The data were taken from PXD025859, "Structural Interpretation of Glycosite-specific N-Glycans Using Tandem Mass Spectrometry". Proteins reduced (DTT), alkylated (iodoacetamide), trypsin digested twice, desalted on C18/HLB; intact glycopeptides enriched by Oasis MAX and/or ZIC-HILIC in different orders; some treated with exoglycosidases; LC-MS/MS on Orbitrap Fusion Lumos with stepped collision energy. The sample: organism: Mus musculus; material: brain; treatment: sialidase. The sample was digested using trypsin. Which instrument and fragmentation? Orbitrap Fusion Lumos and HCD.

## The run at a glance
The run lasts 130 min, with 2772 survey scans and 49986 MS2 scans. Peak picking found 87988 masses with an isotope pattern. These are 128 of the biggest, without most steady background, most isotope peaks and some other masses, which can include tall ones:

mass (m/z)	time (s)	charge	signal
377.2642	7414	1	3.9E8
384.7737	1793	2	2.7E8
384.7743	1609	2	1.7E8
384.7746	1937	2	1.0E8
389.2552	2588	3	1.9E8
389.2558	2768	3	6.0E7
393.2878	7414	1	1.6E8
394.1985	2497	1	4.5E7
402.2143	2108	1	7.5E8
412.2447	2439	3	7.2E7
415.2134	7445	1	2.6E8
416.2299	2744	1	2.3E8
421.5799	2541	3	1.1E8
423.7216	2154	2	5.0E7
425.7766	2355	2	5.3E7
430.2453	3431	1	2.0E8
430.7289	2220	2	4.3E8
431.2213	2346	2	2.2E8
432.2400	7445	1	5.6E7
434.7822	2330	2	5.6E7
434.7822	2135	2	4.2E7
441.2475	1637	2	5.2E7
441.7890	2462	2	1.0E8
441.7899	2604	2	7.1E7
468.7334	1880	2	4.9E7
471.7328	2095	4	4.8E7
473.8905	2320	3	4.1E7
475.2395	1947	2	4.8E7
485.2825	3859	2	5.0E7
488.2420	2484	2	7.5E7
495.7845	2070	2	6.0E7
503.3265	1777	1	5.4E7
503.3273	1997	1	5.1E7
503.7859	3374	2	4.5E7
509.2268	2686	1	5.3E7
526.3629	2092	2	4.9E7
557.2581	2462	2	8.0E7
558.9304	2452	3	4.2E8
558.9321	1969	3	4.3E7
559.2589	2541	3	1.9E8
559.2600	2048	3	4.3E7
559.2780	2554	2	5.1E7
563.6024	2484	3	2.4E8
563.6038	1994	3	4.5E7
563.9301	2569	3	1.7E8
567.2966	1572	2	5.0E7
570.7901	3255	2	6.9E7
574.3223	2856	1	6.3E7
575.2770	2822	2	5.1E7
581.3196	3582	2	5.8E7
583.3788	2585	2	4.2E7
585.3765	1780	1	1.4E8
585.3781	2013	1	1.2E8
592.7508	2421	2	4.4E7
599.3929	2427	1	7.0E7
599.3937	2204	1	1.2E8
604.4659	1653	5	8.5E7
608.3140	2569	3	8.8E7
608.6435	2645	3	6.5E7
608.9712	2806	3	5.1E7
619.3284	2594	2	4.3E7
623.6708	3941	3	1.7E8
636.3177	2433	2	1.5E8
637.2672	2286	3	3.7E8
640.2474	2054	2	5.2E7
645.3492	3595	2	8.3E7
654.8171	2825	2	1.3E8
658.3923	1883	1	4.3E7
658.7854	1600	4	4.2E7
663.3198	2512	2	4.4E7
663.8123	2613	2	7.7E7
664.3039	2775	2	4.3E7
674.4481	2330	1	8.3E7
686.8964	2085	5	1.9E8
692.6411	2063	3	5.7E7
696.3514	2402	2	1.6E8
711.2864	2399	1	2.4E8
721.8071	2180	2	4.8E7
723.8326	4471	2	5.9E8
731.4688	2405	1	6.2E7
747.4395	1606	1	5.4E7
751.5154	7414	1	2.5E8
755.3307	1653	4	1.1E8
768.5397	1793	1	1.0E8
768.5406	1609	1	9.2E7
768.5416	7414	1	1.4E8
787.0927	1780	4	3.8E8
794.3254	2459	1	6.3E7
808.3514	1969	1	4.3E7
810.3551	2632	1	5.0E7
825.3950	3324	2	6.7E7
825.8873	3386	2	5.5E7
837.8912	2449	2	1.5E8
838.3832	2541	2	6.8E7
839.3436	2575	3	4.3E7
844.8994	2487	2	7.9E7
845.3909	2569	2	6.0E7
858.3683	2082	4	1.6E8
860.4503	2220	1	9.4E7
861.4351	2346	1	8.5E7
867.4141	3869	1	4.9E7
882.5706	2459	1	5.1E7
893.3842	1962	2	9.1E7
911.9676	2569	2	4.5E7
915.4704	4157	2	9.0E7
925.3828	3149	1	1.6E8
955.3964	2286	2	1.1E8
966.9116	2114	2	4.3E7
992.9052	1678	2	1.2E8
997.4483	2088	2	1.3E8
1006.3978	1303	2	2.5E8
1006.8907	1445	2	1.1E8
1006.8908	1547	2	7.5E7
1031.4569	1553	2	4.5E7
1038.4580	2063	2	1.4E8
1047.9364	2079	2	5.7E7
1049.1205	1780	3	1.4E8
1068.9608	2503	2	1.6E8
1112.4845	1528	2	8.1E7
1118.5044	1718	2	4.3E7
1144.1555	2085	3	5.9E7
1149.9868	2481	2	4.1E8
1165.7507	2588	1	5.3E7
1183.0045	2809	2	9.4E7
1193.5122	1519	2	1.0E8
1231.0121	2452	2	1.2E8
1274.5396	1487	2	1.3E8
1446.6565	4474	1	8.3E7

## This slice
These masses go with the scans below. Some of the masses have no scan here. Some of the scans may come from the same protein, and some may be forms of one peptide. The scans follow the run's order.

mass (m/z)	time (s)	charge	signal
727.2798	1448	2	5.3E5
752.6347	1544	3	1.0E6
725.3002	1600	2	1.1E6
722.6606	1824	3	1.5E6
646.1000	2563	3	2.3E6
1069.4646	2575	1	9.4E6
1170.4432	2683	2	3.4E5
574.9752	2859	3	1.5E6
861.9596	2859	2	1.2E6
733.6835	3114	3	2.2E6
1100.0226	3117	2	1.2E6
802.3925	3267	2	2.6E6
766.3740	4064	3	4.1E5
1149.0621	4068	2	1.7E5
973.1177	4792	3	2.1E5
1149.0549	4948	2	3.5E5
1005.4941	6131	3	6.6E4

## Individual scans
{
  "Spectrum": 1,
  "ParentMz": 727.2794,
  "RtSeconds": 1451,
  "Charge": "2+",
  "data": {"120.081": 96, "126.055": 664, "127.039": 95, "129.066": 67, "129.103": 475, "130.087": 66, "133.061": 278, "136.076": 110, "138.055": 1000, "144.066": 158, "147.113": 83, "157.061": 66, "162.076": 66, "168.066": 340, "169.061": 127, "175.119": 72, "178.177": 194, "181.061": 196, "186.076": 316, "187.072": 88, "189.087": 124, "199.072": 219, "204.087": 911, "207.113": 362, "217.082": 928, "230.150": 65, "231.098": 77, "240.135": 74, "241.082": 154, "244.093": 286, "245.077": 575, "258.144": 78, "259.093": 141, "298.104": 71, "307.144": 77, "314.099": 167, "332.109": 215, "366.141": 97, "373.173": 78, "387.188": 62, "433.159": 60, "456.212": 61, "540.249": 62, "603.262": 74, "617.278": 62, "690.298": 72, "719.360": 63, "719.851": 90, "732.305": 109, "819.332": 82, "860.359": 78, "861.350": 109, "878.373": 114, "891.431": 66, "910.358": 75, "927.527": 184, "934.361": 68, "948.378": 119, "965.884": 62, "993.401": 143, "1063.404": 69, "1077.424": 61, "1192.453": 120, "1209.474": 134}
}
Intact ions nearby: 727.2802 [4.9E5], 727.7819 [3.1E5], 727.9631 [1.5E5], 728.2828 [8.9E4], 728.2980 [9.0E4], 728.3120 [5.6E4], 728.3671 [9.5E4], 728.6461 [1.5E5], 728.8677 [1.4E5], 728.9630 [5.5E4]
Top candidate: DESEDTKEEEEGG
Estimated confidence: near certain, 99%
Source protein: Neurofilament light polypeptide (Nefl, P08551)
Assigned peaks: y2 (133.061), a2 (217.082), y3-H2O (244.093), b2 (245.077), b3-H2O (314.099), b3 (332.109), int(KEE) (387.188), int(SEDT) (433.159), y8-H2O (860.359), y8-NH3 (861.350), y8 (878.373), b8 (934.361), y9 (993.401), b9 (1063.404), b10 (1192.453), y11 (1209.474)

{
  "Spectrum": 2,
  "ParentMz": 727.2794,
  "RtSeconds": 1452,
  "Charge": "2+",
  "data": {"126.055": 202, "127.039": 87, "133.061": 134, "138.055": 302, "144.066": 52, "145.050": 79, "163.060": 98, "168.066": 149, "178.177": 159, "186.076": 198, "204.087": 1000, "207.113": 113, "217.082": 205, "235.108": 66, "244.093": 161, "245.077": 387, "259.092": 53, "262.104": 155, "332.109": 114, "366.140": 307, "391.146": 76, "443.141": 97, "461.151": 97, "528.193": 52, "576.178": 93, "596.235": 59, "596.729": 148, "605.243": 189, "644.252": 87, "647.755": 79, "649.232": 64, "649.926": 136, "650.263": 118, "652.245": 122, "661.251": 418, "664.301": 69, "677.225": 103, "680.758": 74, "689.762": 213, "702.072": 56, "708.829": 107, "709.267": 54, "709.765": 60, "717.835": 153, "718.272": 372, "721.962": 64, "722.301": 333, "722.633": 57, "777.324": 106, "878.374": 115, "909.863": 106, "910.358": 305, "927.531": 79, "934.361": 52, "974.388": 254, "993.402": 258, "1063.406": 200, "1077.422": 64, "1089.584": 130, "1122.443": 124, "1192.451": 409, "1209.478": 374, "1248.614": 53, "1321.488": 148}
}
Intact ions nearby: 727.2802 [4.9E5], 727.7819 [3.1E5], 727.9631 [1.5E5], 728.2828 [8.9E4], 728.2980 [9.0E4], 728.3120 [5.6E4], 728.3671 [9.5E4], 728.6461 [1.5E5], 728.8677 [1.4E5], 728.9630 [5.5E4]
Same precursor as scan 1 and at about the same time. Recurring here: scan 1's b3, b8, b9, b10, y2, y8, y9 and y11.
Top candidate: DESEDTKEEEEGG
Estimated confidence: near certain, 99%
Source protein: Neurofilament light polypeptide (Nefl, P08551)
Assigned peaks: y2 (133.061), a2 (217.082), y3-H2O (244.093), b2 (245.077), int(EE) (259.092), y3 (262.104), b3 (332.109), y4 (391.146), b4-H2O (443.141), b4 (461.151), b5 (576.178), y11-H2O²⁺ (596.235), b10²⁺ (596.729), y11²⁺ (605.243), y6 (649.232), b11-H2O²⁺ (652.245), b11²⁺ (661.251), b6 (677.225), b12-H2O²⁺ (680.758), b12²⁺ (689.762), p-H2O²⁺ (718.272), y7 (777.324), y8 (878.374), b8 (934.361), y9 (993.402), b9 (1063.406), y10 (1122.443), b10 (1192.451), y11 (1209.478), b11 (1321.488)

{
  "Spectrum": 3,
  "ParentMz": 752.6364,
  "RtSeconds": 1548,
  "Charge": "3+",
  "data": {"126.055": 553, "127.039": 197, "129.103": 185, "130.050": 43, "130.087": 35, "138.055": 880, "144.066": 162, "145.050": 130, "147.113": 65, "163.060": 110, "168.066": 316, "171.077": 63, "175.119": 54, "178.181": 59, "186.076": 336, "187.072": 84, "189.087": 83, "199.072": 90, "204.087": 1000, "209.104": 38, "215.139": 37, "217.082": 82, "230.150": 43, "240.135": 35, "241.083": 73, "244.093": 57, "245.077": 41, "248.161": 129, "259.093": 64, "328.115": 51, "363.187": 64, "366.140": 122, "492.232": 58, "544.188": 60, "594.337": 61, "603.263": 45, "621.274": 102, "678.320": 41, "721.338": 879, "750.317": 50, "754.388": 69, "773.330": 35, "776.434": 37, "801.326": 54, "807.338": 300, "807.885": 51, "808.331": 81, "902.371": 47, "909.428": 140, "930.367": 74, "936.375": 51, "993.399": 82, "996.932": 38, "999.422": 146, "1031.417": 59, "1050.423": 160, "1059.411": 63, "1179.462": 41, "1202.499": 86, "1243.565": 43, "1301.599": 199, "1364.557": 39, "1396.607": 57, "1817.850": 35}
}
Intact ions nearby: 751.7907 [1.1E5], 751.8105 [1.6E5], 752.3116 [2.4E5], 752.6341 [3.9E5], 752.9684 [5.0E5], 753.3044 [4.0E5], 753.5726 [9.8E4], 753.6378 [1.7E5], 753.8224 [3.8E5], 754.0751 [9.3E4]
Top candidate: ESEDTKEEEEGGEGEEEDTK
Estimated confidence: near certain, 99%
Source protein: Neurofilament light polypeptide (Nefl, P08551)
Assigned peaks: y1-H2O (129.103), y1-NH3 (130.087), y1 (147.113), a2 (189.087), b2-H2O (199.072), b2 (217.082), y2-H2O (230.150), int(EGG) (244.093), y2 (248.161), b3-H2O (328.115), y3 (363.187), y4 (492.232), b5-H2O (544.188), y5-H2O (603.263), y5 (621.274), y6 (750.317), b7-H2O (801.326), y7 (807.338), b8-H2O (930.367), y8 (936.375), y9 (993.399), y10 (1050.423), b9-H2O (1059.411), y11 (1179.462)

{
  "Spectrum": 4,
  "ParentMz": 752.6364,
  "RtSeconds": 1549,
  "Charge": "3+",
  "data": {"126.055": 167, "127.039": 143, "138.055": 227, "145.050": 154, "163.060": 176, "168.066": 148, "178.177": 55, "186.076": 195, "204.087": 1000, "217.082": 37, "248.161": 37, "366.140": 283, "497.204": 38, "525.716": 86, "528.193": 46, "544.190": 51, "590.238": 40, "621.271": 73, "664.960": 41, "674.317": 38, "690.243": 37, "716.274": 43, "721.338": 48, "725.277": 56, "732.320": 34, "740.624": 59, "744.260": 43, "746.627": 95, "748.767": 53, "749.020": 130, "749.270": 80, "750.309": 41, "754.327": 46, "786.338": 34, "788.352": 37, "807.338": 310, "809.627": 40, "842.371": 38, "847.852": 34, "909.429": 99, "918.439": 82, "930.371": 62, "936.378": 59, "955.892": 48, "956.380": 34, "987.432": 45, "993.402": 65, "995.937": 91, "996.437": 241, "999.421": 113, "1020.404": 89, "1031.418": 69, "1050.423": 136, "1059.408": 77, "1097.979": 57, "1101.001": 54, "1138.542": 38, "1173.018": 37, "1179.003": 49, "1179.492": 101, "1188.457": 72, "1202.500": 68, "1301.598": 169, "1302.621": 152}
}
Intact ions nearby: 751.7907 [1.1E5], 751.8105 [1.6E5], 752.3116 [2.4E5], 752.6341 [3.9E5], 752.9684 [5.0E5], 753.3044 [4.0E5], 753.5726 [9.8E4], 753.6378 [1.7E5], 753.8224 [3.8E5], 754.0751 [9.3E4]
Same precursor as scan 3 and at about the same time. The peaks in common include that scan's b2, y2, y5, y6, y7, y8, y9 and y10.
Top candidate: ESEDTKEEEEGGEGEEEDTK
Estimated confidence: near certain, 99%
Source protein: Neurofilament light polypeptide (Nefl, P08551)
Assigned peaks: b2 (217.082), y2 (248.161), y9²⁺ (497.204), y10²⁺ (525.716), b5-H2O (544.190), y11²⁺ (590.238), y5 (621.271), b13-H2O²⁺ (716.274), b13²⁺ (725.277), p-H2O³⁺ (746.627), y6 (750.309), y7 (807.338), y15²⁺ (847.852), b8-H2O (930.371), y8 (936.378), y17²⁺ (955.892), y9 (993.402), y18²⁺ (1020.404), y10 (1050.423), b9-H2O (1059.408), b10-H2O (1188.457)

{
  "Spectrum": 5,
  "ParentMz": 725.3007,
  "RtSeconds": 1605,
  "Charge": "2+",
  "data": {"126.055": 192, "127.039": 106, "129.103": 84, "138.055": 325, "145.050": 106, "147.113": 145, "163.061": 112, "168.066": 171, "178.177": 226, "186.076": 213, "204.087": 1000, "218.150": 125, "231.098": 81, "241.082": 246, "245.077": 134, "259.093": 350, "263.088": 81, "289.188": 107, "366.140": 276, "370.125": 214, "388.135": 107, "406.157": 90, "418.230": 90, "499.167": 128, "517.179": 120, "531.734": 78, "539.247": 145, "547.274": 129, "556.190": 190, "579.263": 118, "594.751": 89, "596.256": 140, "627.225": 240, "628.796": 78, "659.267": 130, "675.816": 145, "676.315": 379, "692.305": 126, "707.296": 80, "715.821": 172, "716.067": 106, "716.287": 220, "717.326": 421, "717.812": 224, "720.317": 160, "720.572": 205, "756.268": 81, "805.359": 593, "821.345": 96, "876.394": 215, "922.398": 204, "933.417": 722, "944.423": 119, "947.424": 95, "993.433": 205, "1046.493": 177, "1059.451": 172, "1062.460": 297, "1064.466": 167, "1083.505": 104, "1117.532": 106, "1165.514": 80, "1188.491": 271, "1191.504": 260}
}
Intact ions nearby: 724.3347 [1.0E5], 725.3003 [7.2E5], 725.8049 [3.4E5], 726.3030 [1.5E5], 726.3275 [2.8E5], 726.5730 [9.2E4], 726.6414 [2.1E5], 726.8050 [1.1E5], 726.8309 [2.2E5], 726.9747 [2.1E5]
Top candidate: EEEEGAEEEEAAK
Estimated confidence: near certain, 99%
Source protein: Neurofilament light polypeptide (Nefl, P08551)
Assigned peaks: y1-H2O (129.103), y1 (147.113), y2 (218.150), a2 (231.098), b2-H2O (241.082), b2 (259.093), y3 (289.188), b3-H2O (370.125), b3 (388.135), y4 (418.230), b4-H2O (499.167), b4 (517.179), y10²⁺ (531.734), y5 (547.274), b5-H2O (556.190), y11²⁺ (596.256), b6-H2O (627.225), y6 (676.315), p-H2O²⁺ (716.287), b7-H2O (756.268), y7 (805.359), y8 (876.394), y9 (933.417), y10 (1062.460), y11 (1191.504)

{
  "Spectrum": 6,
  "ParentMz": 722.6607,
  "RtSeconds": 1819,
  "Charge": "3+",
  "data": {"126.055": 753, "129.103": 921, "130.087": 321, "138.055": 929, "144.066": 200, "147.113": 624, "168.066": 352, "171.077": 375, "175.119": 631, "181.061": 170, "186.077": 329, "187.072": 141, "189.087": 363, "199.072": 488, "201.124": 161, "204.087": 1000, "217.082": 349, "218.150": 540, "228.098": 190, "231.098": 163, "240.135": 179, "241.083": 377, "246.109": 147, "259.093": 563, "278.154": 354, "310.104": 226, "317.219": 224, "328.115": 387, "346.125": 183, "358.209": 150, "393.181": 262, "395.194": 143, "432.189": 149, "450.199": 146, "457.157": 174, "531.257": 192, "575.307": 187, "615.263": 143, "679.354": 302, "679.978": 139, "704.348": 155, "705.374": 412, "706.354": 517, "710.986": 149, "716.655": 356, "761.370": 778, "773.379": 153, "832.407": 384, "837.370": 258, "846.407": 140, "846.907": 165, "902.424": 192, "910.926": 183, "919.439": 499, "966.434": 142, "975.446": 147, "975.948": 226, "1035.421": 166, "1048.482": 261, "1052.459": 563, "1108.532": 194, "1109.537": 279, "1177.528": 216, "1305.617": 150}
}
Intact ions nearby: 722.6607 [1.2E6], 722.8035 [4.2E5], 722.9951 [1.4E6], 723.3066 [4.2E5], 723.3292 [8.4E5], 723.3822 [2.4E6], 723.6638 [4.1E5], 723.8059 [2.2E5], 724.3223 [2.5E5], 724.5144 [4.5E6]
Top candidate: ESEEEEKKEESAGEEQ(+0.98)VAK
Estimated confidence: near certain, 98%
Source protein: Neurofilament light polypeptide (Nefl, P08551)
Assigned peaks: y1-H2O (129.103), y1-NH3 (130.087), y1 (147.113), a2 (189.087), b2-H2O (199.072), y2-NH3 (201.124), b2 (217.082), y2 (218.150), y3 (317.219), b3-H2O (328.115), b3 (346.125), b4-H2O (457.157), y5 (575.307), b10-H2O²⁺ (615.263), y6 (704.348), p-H2O³⁺ (716.655), y7 (761.370), y8 (832.407), y15²⁺ (846.407), y15²⁺ M+1 (846.907), y16²⁺ (910.926), y9 (919.439), y17-H2O²⁺ (966.434), y17²⁺ (975.446), y17²⁺ M+1 (975.948), y10 (1048.482), y11 (1177.528), y12 (1305.617)

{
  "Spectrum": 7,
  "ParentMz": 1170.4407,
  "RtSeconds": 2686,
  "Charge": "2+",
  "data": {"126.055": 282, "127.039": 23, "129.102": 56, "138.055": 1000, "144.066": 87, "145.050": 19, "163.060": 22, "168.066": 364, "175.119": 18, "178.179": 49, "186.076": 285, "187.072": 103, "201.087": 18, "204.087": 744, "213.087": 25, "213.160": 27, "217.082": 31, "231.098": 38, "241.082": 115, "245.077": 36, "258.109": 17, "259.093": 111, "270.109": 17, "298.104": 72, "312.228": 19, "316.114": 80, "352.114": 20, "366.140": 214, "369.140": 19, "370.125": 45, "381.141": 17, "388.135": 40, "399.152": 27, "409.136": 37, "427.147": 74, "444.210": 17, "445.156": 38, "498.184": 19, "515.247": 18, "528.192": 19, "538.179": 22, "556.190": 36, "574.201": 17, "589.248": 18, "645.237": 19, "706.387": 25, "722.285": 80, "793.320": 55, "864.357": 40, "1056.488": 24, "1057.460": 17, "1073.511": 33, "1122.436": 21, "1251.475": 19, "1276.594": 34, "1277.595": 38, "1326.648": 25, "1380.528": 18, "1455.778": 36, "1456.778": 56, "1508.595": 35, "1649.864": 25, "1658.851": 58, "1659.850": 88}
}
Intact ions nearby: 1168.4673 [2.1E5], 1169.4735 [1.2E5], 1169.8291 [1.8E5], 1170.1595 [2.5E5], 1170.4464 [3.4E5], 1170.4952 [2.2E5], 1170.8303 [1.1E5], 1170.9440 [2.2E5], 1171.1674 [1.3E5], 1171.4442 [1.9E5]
Top candidate: EEGEEEEGAEEEEAAKDESED
Estimated confidence: near certain, 99%
Source protein: Neurofilament light polypeptide (Nefl, P08551)
Assigned peaks: a2 (231.098), b2-H2O (241.082), y2-H2O (245.077), b2 (259.093), b3-H2O (298.104), b3 (316.114), b4-H2O (427.147), b4 (445.156), b5-H2O (556.190), b5 (574.201), y6 (722.285), y7 (793.320), y8 (864.357), y10 (1122.436), y11 (1251.475), y12 (1380.528), y14 (1508.595)

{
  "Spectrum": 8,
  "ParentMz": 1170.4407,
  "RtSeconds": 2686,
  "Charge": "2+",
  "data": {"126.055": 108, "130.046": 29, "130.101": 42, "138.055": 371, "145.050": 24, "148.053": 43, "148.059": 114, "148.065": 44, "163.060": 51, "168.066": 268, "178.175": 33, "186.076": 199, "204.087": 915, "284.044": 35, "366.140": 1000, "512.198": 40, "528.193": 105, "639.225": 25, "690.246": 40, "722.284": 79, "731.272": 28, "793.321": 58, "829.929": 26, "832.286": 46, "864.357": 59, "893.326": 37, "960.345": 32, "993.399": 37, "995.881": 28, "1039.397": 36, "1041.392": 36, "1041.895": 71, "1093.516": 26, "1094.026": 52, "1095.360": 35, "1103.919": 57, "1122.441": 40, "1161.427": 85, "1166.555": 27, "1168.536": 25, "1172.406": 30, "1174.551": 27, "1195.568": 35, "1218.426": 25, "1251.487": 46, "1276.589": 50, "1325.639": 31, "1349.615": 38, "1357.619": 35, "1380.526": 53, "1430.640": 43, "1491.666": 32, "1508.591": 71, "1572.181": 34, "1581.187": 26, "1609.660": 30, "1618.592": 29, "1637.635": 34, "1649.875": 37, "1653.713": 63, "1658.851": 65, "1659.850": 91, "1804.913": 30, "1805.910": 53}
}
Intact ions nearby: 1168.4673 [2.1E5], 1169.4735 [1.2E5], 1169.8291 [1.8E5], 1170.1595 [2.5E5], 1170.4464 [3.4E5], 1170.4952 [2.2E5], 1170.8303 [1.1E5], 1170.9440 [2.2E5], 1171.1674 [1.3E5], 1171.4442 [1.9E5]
Same precursor as scan 7 and at about the same time. The peaks in common include scan 7's y6, y7, y8, y10, y11, y12 and y14.
Top candidate: EEGEEEEGAEEEEAAKDESED
Estimated confidence: near certain, 99%
Source protein: Neurofilament light polypeptide (Nefl, P08551)
Assigned peaks: y6 (722.284), y7 (793.321), b7 (832.286), y8 (864.357), b9 (960.345), y9 (993.399), b18²⁺ (995.881), b19²⁺ (1039.397), y19²⁺ (1041.392), y19²⁺ M+1 (1041.895), b20²⁺ (1103.919), y10 (1122.441), p-H2O²⁺ (1161.427), b11 (1218.426), y11 (1251.487), y12 (1380.526), y14 (1508.591), b15 (1618.592), y15 (1637.635)

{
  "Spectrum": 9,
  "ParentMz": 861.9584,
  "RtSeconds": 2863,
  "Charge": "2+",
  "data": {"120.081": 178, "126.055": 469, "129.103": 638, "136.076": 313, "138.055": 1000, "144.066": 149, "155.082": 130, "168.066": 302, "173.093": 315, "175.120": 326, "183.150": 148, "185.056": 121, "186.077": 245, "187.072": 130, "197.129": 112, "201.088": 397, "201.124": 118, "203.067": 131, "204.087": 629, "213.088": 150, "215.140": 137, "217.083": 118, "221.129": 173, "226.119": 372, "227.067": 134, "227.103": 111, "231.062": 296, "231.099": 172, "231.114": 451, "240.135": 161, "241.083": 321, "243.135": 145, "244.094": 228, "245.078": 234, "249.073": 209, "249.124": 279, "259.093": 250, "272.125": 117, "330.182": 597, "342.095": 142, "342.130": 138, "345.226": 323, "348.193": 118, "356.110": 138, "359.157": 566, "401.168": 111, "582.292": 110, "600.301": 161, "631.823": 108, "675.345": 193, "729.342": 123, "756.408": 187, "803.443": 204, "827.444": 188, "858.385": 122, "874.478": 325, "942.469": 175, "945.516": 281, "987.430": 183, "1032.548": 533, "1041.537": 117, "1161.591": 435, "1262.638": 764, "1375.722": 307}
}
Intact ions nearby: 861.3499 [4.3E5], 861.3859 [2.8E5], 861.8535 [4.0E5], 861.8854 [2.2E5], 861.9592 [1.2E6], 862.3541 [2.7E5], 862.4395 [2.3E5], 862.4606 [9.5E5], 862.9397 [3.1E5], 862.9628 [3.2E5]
Top candidate: FTVLTESAAKNTDAVR
Estimated confidence: near certain, 99%
Source protein: Neurofilament light polypeptide (Nefl, P08551)
Assigned peaks: imm F (120.081), y1 (175.120), a2 (221.129), b2-H2O (231.114), b2 (249.124), b3-H2O (330.182), y3 (345.226), b3 (348.193), int(ESAA) (359.157), y12²⁺ (631.823), y6 (675.345), y7 (803.443), y8 (874.478), y9 (945.516), y10 (1032.548), y11 (1161.591), y12 (1262.638), y13 (1375.722)

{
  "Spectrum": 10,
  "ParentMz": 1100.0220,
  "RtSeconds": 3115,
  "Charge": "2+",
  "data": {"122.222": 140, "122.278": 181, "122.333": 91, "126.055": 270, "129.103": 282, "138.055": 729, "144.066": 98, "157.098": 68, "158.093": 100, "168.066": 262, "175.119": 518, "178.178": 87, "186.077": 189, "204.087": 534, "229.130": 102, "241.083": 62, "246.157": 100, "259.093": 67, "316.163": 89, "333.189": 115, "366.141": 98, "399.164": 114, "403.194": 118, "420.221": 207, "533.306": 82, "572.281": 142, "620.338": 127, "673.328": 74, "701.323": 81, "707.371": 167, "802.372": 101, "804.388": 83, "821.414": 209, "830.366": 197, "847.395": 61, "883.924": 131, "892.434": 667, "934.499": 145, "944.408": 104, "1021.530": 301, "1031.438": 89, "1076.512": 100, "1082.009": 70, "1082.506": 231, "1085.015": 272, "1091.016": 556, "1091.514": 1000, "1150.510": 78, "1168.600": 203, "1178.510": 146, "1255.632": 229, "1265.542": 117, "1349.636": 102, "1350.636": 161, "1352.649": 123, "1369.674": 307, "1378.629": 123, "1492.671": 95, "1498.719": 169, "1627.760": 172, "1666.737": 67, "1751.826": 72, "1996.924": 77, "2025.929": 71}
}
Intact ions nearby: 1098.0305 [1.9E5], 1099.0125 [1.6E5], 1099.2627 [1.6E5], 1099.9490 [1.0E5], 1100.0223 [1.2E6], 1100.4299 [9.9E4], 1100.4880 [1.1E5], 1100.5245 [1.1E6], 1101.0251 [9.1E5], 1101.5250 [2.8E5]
Top candidate: GVSGDREENSFSLNSSISSAR
Estimated confidence: near certain, 99%
Source protein: Microtubule-associated protein 2 (Map2, P20357)
Assigned peaks: a2 (129.103), b2 (157.098), y1-NH3 (158.093), y1 (175.119), y2-NH3 (229.130), int(EE-H2O) (241.083), y2 (246.157), int(EE) (259.093), y3-NH3 (316.163), y3 (333.189), y4-NH3 (403.194), y4 (420.221), y5 (533.306), b6 (572.281), y6 (620.338), a7 (673.328), b7 (701.323), y7 (707.371), a8 (802.372), y8-NH3 (804.388), y8 (821.414), b8 (830.366), y16-NH3²⁺ (883.924), y16²⁺ (892.434), y9 (934.499), b9 (944.408), y10 (1021.530), b10 (1031.438), p-H2O²⁺ (1091.016), p-NH3²⁺ (1091.514), a11 (1150.510), y11 (1168.600), b11 (1178.510), y12 (1255.632), b12 (1265.542), a13 (1350.636), y13-NH3 (1352.649), y13 (1369.674), b13 (1378.629), b14 (1492.671), y14 (1498.719), y15 (1627.760), b16 (1666.737), y19-NH3 (2025.929)

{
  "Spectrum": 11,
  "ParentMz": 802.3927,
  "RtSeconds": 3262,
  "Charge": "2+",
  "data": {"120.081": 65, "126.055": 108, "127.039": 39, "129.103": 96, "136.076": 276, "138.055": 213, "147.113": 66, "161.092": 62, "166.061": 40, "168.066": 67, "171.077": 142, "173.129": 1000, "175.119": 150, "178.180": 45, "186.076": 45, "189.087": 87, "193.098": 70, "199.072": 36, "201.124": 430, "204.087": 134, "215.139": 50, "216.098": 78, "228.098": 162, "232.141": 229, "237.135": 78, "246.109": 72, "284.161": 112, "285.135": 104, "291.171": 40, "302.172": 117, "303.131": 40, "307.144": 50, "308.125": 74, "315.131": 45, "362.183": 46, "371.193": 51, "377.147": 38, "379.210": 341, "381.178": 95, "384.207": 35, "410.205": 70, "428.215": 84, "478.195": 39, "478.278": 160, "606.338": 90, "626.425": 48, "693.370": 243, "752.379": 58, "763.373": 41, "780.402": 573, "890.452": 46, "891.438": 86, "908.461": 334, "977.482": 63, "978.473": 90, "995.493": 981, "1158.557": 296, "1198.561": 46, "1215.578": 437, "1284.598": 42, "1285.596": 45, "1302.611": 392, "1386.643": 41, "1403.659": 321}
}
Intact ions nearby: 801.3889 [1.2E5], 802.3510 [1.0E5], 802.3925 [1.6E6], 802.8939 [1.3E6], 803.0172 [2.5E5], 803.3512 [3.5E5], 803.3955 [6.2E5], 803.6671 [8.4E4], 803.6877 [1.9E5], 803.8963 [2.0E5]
Top candidate: SITSGYSQSSQVFGR
Estimated confidence: near certain, 99%
Source protein: Neurofilament light polypeptide (Nefl, P08551)
Assigned peaks: imm F (120.081), imm Y (136.076), int(TS-CO) (161.092), int(TS-H2O) (171.077), a2 (173.129), y1 (175.119), int(TS) (189.087), b2 (201.124), int(IT) (215.139), int(SQ) (216.098), int(TSG-H2O) (228.098), y2 (232.141), int(TSG) (246.109), b3-H2O (284.161), b3 (302.172), int(SQS) (303.131), int(SGY) (308.125), y3-NH3 (362.183), b4-H2O (371.193), y3 (379.210), b5-H2O (428.215), y4 (478.278), y5 (606.338), y6 (693.370), y7-NH3 (763.373), y7 (780.402), y8-H2O (890.452), y8-NH3 (891.438), y8 (908.461), y9-H2O (977.482), y9-NH3 (978.473), y9 (995.493), y10 (1158.557), y11-NH3 (1198.561), y11 (1215.578), y12-H2O (1284.598), y12-NH3 (1285.596), y12 (1302.611), y13-NH3 (1386.643), y13 (1403.659)

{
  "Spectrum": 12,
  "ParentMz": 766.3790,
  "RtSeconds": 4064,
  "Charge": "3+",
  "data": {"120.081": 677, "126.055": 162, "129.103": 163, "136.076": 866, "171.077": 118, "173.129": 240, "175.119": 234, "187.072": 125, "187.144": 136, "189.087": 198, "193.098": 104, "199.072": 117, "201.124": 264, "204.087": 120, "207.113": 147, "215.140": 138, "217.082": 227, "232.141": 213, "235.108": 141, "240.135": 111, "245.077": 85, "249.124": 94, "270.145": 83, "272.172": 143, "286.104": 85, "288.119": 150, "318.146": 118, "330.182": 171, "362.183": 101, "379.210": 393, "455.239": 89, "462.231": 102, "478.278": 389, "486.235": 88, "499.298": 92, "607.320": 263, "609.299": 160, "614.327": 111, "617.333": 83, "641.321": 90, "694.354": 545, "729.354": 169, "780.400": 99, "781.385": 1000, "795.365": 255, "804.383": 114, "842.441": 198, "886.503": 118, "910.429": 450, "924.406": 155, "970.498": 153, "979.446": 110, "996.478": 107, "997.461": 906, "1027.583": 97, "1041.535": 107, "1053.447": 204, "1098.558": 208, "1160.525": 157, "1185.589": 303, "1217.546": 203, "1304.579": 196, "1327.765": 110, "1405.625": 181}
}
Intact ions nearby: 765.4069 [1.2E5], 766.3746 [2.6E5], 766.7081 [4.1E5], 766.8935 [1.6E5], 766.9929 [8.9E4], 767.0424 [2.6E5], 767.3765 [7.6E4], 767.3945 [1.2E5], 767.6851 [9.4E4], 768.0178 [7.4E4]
Against scan 11, this peptide measures about 693.34 Da heavier. Shared peaks include scan 11's y1, y2, y3 and y4.
Top candidate: LSFTSVGSITSGYSQ(+0.98)SSQ(+0.98)VFGR
Estimated confidence: very likely, 90%
Source protein: Neurofilament light polypeptide (Nefl, P08551)
Assigned peaks: imm F (120.081), imm Y (136.076), int(TS-H2O) (171.077), a2 (173.129), y1 (175.119), int(IT-CO) (187.144), int(TS) (189.087), int(SQ(+0.98)-H2O) (199.072), b2 (201.124), int(SF-CO) (207.113), int(IT) (215.140), int(SQ(+0.98)) (217.082), y2 (232.141), int(SF) (235.108), int(FT) (249.124), b3-H2O (330.182), y3-NH3 (362.183), y3 (379.210), y4 (478.278), y5 (607.320), b6-H2O (617.333), y6 (694.354), y7 (781.385), y8 (910.429), y9-H2O (979.446), y9 (997.461), y10 (1160.525), y11 (1217.546), y12 (1304.579), y13 (1405.625)

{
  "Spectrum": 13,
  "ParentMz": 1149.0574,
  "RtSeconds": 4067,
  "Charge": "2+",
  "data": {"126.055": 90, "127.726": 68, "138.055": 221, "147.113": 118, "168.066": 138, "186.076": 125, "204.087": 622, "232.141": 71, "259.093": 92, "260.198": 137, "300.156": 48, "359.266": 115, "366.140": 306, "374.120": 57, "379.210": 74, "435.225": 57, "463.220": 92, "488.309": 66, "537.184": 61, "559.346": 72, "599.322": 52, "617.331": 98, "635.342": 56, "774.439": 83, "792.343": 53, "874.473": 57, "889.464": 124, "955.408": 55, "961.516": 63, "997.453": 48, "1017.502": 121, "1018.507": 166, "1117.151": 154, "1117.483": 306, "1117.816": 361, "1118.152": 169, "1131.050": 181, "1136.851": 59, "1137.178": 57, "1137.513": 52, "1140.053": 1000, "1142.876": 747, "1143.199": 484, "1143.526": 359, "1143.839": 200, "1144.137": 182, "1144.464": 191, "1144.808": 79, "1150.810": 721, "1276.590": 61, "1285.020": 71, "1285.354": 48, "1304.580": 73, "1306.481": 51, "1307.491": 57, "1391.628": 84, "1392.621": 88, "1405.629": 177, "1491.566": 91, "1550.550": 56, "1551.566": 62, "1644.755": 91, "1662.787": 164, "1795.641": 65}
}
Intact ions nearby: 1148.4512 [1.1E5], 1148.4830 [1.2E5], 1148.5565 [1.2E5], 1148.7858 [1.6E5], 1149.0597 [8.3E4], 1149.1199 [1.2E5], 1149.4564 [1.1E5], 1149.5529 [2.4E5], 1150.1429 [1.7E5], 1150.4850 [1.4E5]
The same neutral mass as scan 12, in a different charge state and at about the same time. Recurring here: scan 12's y2, y3, y9, y12 and y13.
Top candidate: LSFTSVGSITSGYSQ(+0.98)SSQ(+0.98)VFGR
Estimated confidence: likely, 80%
Source protein: Neurofilament light polypeptide (Nefl, P08551), if the peptide is right
Assigned peaks: y2 (232.141), y3 (379.210), b6-H2O (617.331), b6 (635.342), b9-H2O (874.473), y9 (997.453), p-H2O²⁺ (1140.053), y12 (1304.580), y13 (1405.629), y16-H2O (1644.755)

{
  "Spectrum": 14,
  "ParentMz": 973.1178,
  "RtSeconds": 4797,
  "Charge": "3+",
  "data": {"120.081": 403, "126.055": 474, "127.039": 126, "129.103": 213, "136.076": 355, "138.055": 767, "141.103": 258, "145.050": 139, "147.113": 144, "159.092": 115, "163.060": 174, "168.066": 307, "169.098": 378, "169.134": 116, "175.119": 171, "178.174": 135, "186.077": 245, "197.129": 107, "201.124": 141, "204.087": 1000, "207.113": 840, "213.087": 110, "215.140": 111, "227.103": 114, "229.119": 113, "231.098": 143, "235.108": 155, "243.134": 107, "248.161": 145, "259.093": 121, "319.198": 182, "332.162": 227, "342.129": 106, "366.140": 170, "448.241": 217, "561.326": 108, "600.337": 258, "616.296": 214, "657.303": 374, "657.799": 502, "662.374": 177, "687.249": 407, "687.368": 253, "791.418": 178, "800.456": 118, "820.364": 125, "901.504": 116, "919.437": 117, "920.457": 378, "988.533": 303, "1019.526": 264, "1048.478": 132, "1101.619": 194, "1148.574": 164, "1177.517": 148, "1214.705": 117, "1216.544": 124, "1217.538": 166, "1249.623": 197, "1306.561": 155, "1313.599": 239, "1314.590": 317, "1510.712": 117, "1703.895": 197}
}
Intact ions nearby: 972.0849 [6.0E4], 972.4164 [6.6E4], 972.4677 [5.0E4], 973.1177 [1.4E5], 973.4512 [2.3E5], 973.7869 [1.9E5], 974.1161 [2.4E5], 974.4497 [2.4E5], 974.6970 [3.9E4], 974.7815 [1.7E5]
Top candidate: SFPAYYTSHVQ(+0.98)EEQTEVEETIEATK
Estimated confidence: toss-up, 45%
Other contenders: SFPAYYTSHVQEEQ(+0.98)TEVEETIEATK, toss-up, 40%; SFPAYYTSHVQEEQTEVEETIEATK via the M+1 peak, long shot, 10%
Source protein: Neurofilament light polypeptide (Nefl, P08551)
Assigned peaks for the leading candidate: imm F (120.081), y1-H2O (129.103), imm Y (136.076), y1 (147.113), a2 (207.113), b2 (235.108), y2 (248.161), y3 (319.198), b3 (332.162), y4 (448.241), y5 (561.326), y6 (662.374), y7 (791.418), y8 (920.457), y9 (1019.526), y10 (1148.574), y11 (1249.623)

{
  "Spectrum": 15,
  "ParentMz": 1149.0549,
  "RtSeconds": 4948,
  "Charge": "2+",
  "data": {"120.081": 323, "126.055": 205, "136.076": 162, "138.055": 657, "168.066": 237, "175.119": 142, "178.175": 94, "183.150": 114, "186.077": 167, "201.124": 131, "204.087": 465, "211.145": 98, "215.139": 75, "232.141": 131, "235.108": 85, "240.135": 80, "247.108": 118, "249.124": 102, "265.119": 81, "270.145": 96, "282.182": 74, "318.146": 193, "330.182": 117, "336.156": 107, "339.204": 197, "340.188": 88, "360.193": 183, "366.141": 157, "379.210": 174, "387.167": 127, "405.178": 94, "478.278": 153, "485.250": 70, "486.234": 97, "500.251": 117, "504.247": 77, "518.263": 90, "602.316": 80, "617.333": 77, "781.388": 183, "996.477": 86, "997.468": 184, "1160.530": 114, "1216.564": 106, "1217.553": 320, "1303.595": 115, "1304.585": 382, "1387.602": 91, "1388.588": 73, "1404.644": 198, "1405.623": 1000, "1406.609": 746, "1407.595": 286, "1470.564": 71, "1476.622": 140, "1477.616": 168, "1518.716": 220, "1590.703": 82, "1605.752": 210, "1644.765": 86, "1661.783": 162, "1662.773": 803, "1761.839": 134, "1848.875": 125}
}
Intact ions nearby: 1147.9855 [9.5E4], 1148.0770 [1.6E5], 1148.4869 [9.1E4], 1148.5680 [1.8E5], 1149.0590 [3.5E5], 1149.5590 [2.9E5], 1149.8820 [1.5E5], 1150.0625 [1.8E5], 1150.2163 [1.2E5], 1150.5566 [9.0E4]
The same neutral mass as scan 12, in a different charge state, but 15 min later. Recurring here: scan 12's y3, y4, y7, y9, y10, y11, y12 and y13.
Top candidate: LSFTSVGSITSGYSQ(+0.98)SSQ(+0.98)VFGR
Estimated confidence: very likely, 95%
Source protein: Neurofilament light polypeptide (Nefl, P08551)
Assigned peaks: imm F (120.081), imm Y (136.076), y1 (175.119), b2 (201.124), int(IT) (215.139), y2 (232.141), int(SF) (235.108), int(FT) (249.124), int(SFT-H2O) (318.146), b3-H2O (330.182), int(SFT) (336.156), y3 (379.210), y4 (478.278), b5-H2O (518.263), b6-H2O (617.333), y7 (781.388), y9 (997.468), y10 (1160.530), y11 (1217.553), y12 (1304.585), y13 (1405.623), y14 (1518.716), y15 (1605.752), y16-H2O (1644.765), y16 (1662.773), y17 (1761.839), y18 (1848.875)

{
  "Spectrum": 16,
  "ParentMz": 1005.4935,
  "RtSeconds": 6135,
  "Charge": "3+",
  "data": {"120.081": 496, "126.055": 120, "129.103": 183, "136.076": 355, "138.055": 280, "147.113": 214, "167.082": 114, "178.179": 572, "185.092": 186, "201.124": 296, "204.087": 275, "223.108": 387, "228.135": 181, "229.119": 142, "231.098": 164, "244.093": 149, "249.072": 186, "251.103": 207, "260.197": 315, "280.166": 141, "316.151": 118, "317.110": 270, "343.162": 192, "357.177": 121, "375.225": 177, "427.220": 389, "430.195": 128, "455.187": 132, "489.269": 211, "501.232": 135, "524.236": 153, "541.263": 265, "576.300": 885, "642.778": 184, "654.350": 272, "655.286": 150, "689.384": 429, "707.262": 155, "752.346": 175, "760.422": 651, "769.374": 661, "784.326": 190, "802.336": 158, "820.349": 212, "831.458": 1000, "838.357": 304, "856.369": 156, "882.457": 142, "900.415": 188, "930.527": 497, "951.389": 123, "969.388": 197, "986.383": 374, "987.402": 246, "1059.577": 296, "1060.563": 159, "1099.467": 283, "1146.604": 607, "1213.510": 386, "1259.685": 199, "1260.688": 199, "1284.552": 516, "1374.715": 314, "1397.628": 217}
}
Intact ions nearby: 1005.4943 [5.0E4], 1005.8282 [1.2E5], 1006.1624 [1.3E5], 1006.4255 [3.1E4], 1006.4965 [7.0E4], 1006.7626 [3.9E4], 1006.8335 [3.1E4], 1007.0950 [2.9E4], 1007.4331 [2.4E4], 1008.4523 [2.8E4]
Top candidate: SYSSSSGSLMPSLENLDLSQ(+0.98)VAAISNDLK
Estimated confidence: near certain, 99%
Source protein: Neurofilament light polypeptide (Nefl, P08551)
Assigned peaks: y1-H2O (129.103), imm Y (136.076), y1 (147.113), int(PS-H2O) (167.082), int(PS) (185.092), int(SL) (201.124), a2 (223.108), int(NL) (228.135), int(LD) (229.119), int(EN) (244.093), b2 (251.103), y2 (260.197), int(DLS) (316.151), int(SND) (317.110), int(NLD) (343.162), int(LEN) (357.177), y3 (375.225), int(PSLE) (427.220), int(ISND) (430.195), y4 (489.269), int(PSLEN) (541.263), y5 (576.300), int(PSLENL) (654.350), y6 (689.384), y7 (760.422), y8 (831.458), b9-H2O (838.357), b9 (856.369), y9 (930.527), b10 (987.402), y10 (1059.577), y11 (1146.604), y12 (1259.685), y12 M+1 (1260.688), y13 (1374.715)

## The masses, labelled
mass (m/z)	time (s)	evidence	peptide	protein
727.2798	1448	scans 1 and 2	DESEDTKEEEEGG	Nefl
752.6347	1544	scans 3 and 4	ESEDTKEEEEGGEGEEEDTK	Nefl
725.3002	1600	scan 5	EEEEGAEEEEAAK	Nefl
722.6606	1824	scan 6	ESEEEEKKEESAGEEQ(+0.98)VAK	Nefl
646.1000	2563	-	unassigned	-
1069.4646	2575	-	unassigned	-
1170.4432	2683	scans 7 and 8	EEGEEEEGAEEEEAAKDESED	Nefl
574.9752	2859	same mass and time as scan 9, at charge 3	FTVLTESAAKNTDAVR	Nefl
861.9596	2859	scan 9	FTVLTESAAKNTDAVR	Nefl
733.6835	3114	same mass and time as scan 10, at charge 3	GVSGDREENSFSLNSSISSAR	Map2
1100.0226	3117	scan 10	GVSGDREENSFSLNSSISSAR	Map2
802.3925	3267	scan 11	SITSGYSQSSQVFGR	Nefl
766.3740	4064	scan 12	LSFTSVGSITSGYSQ(+0.98)SSQ(+0.98)VFGR	Nefl
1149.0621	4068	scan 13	LSFTSVGSITSGYSQ(+0.98)SSQ(+0.98)VFGR (uncertain)	Nefl, if the peptide is right
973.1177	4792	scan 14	SFPAYYTSHVQ(+0.98)EEQTEVEETIEATK (modification uncertain)	Nefl
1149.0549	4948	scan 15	LSFTSVGSITSGYSQ(+0.98)SSQ(+0.98)VFGR	Nefl
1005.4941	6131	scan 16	SYSSSSGSLMPSLENLDLSQ(+0.98)VAAISNDLK	Nefl

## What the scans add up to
- Scans 1, 2, 3, 4, 5, 6, 7, 8, 9, 11, 12, 14, 15 and 16: 10 peptides of Neurofilament light polypeptide (Nefl, P08551). These scans cover residues 56-84, 285-300, 401-422, 439-463 and 485-540 of its 543 residues. Scan 13 may belong here too.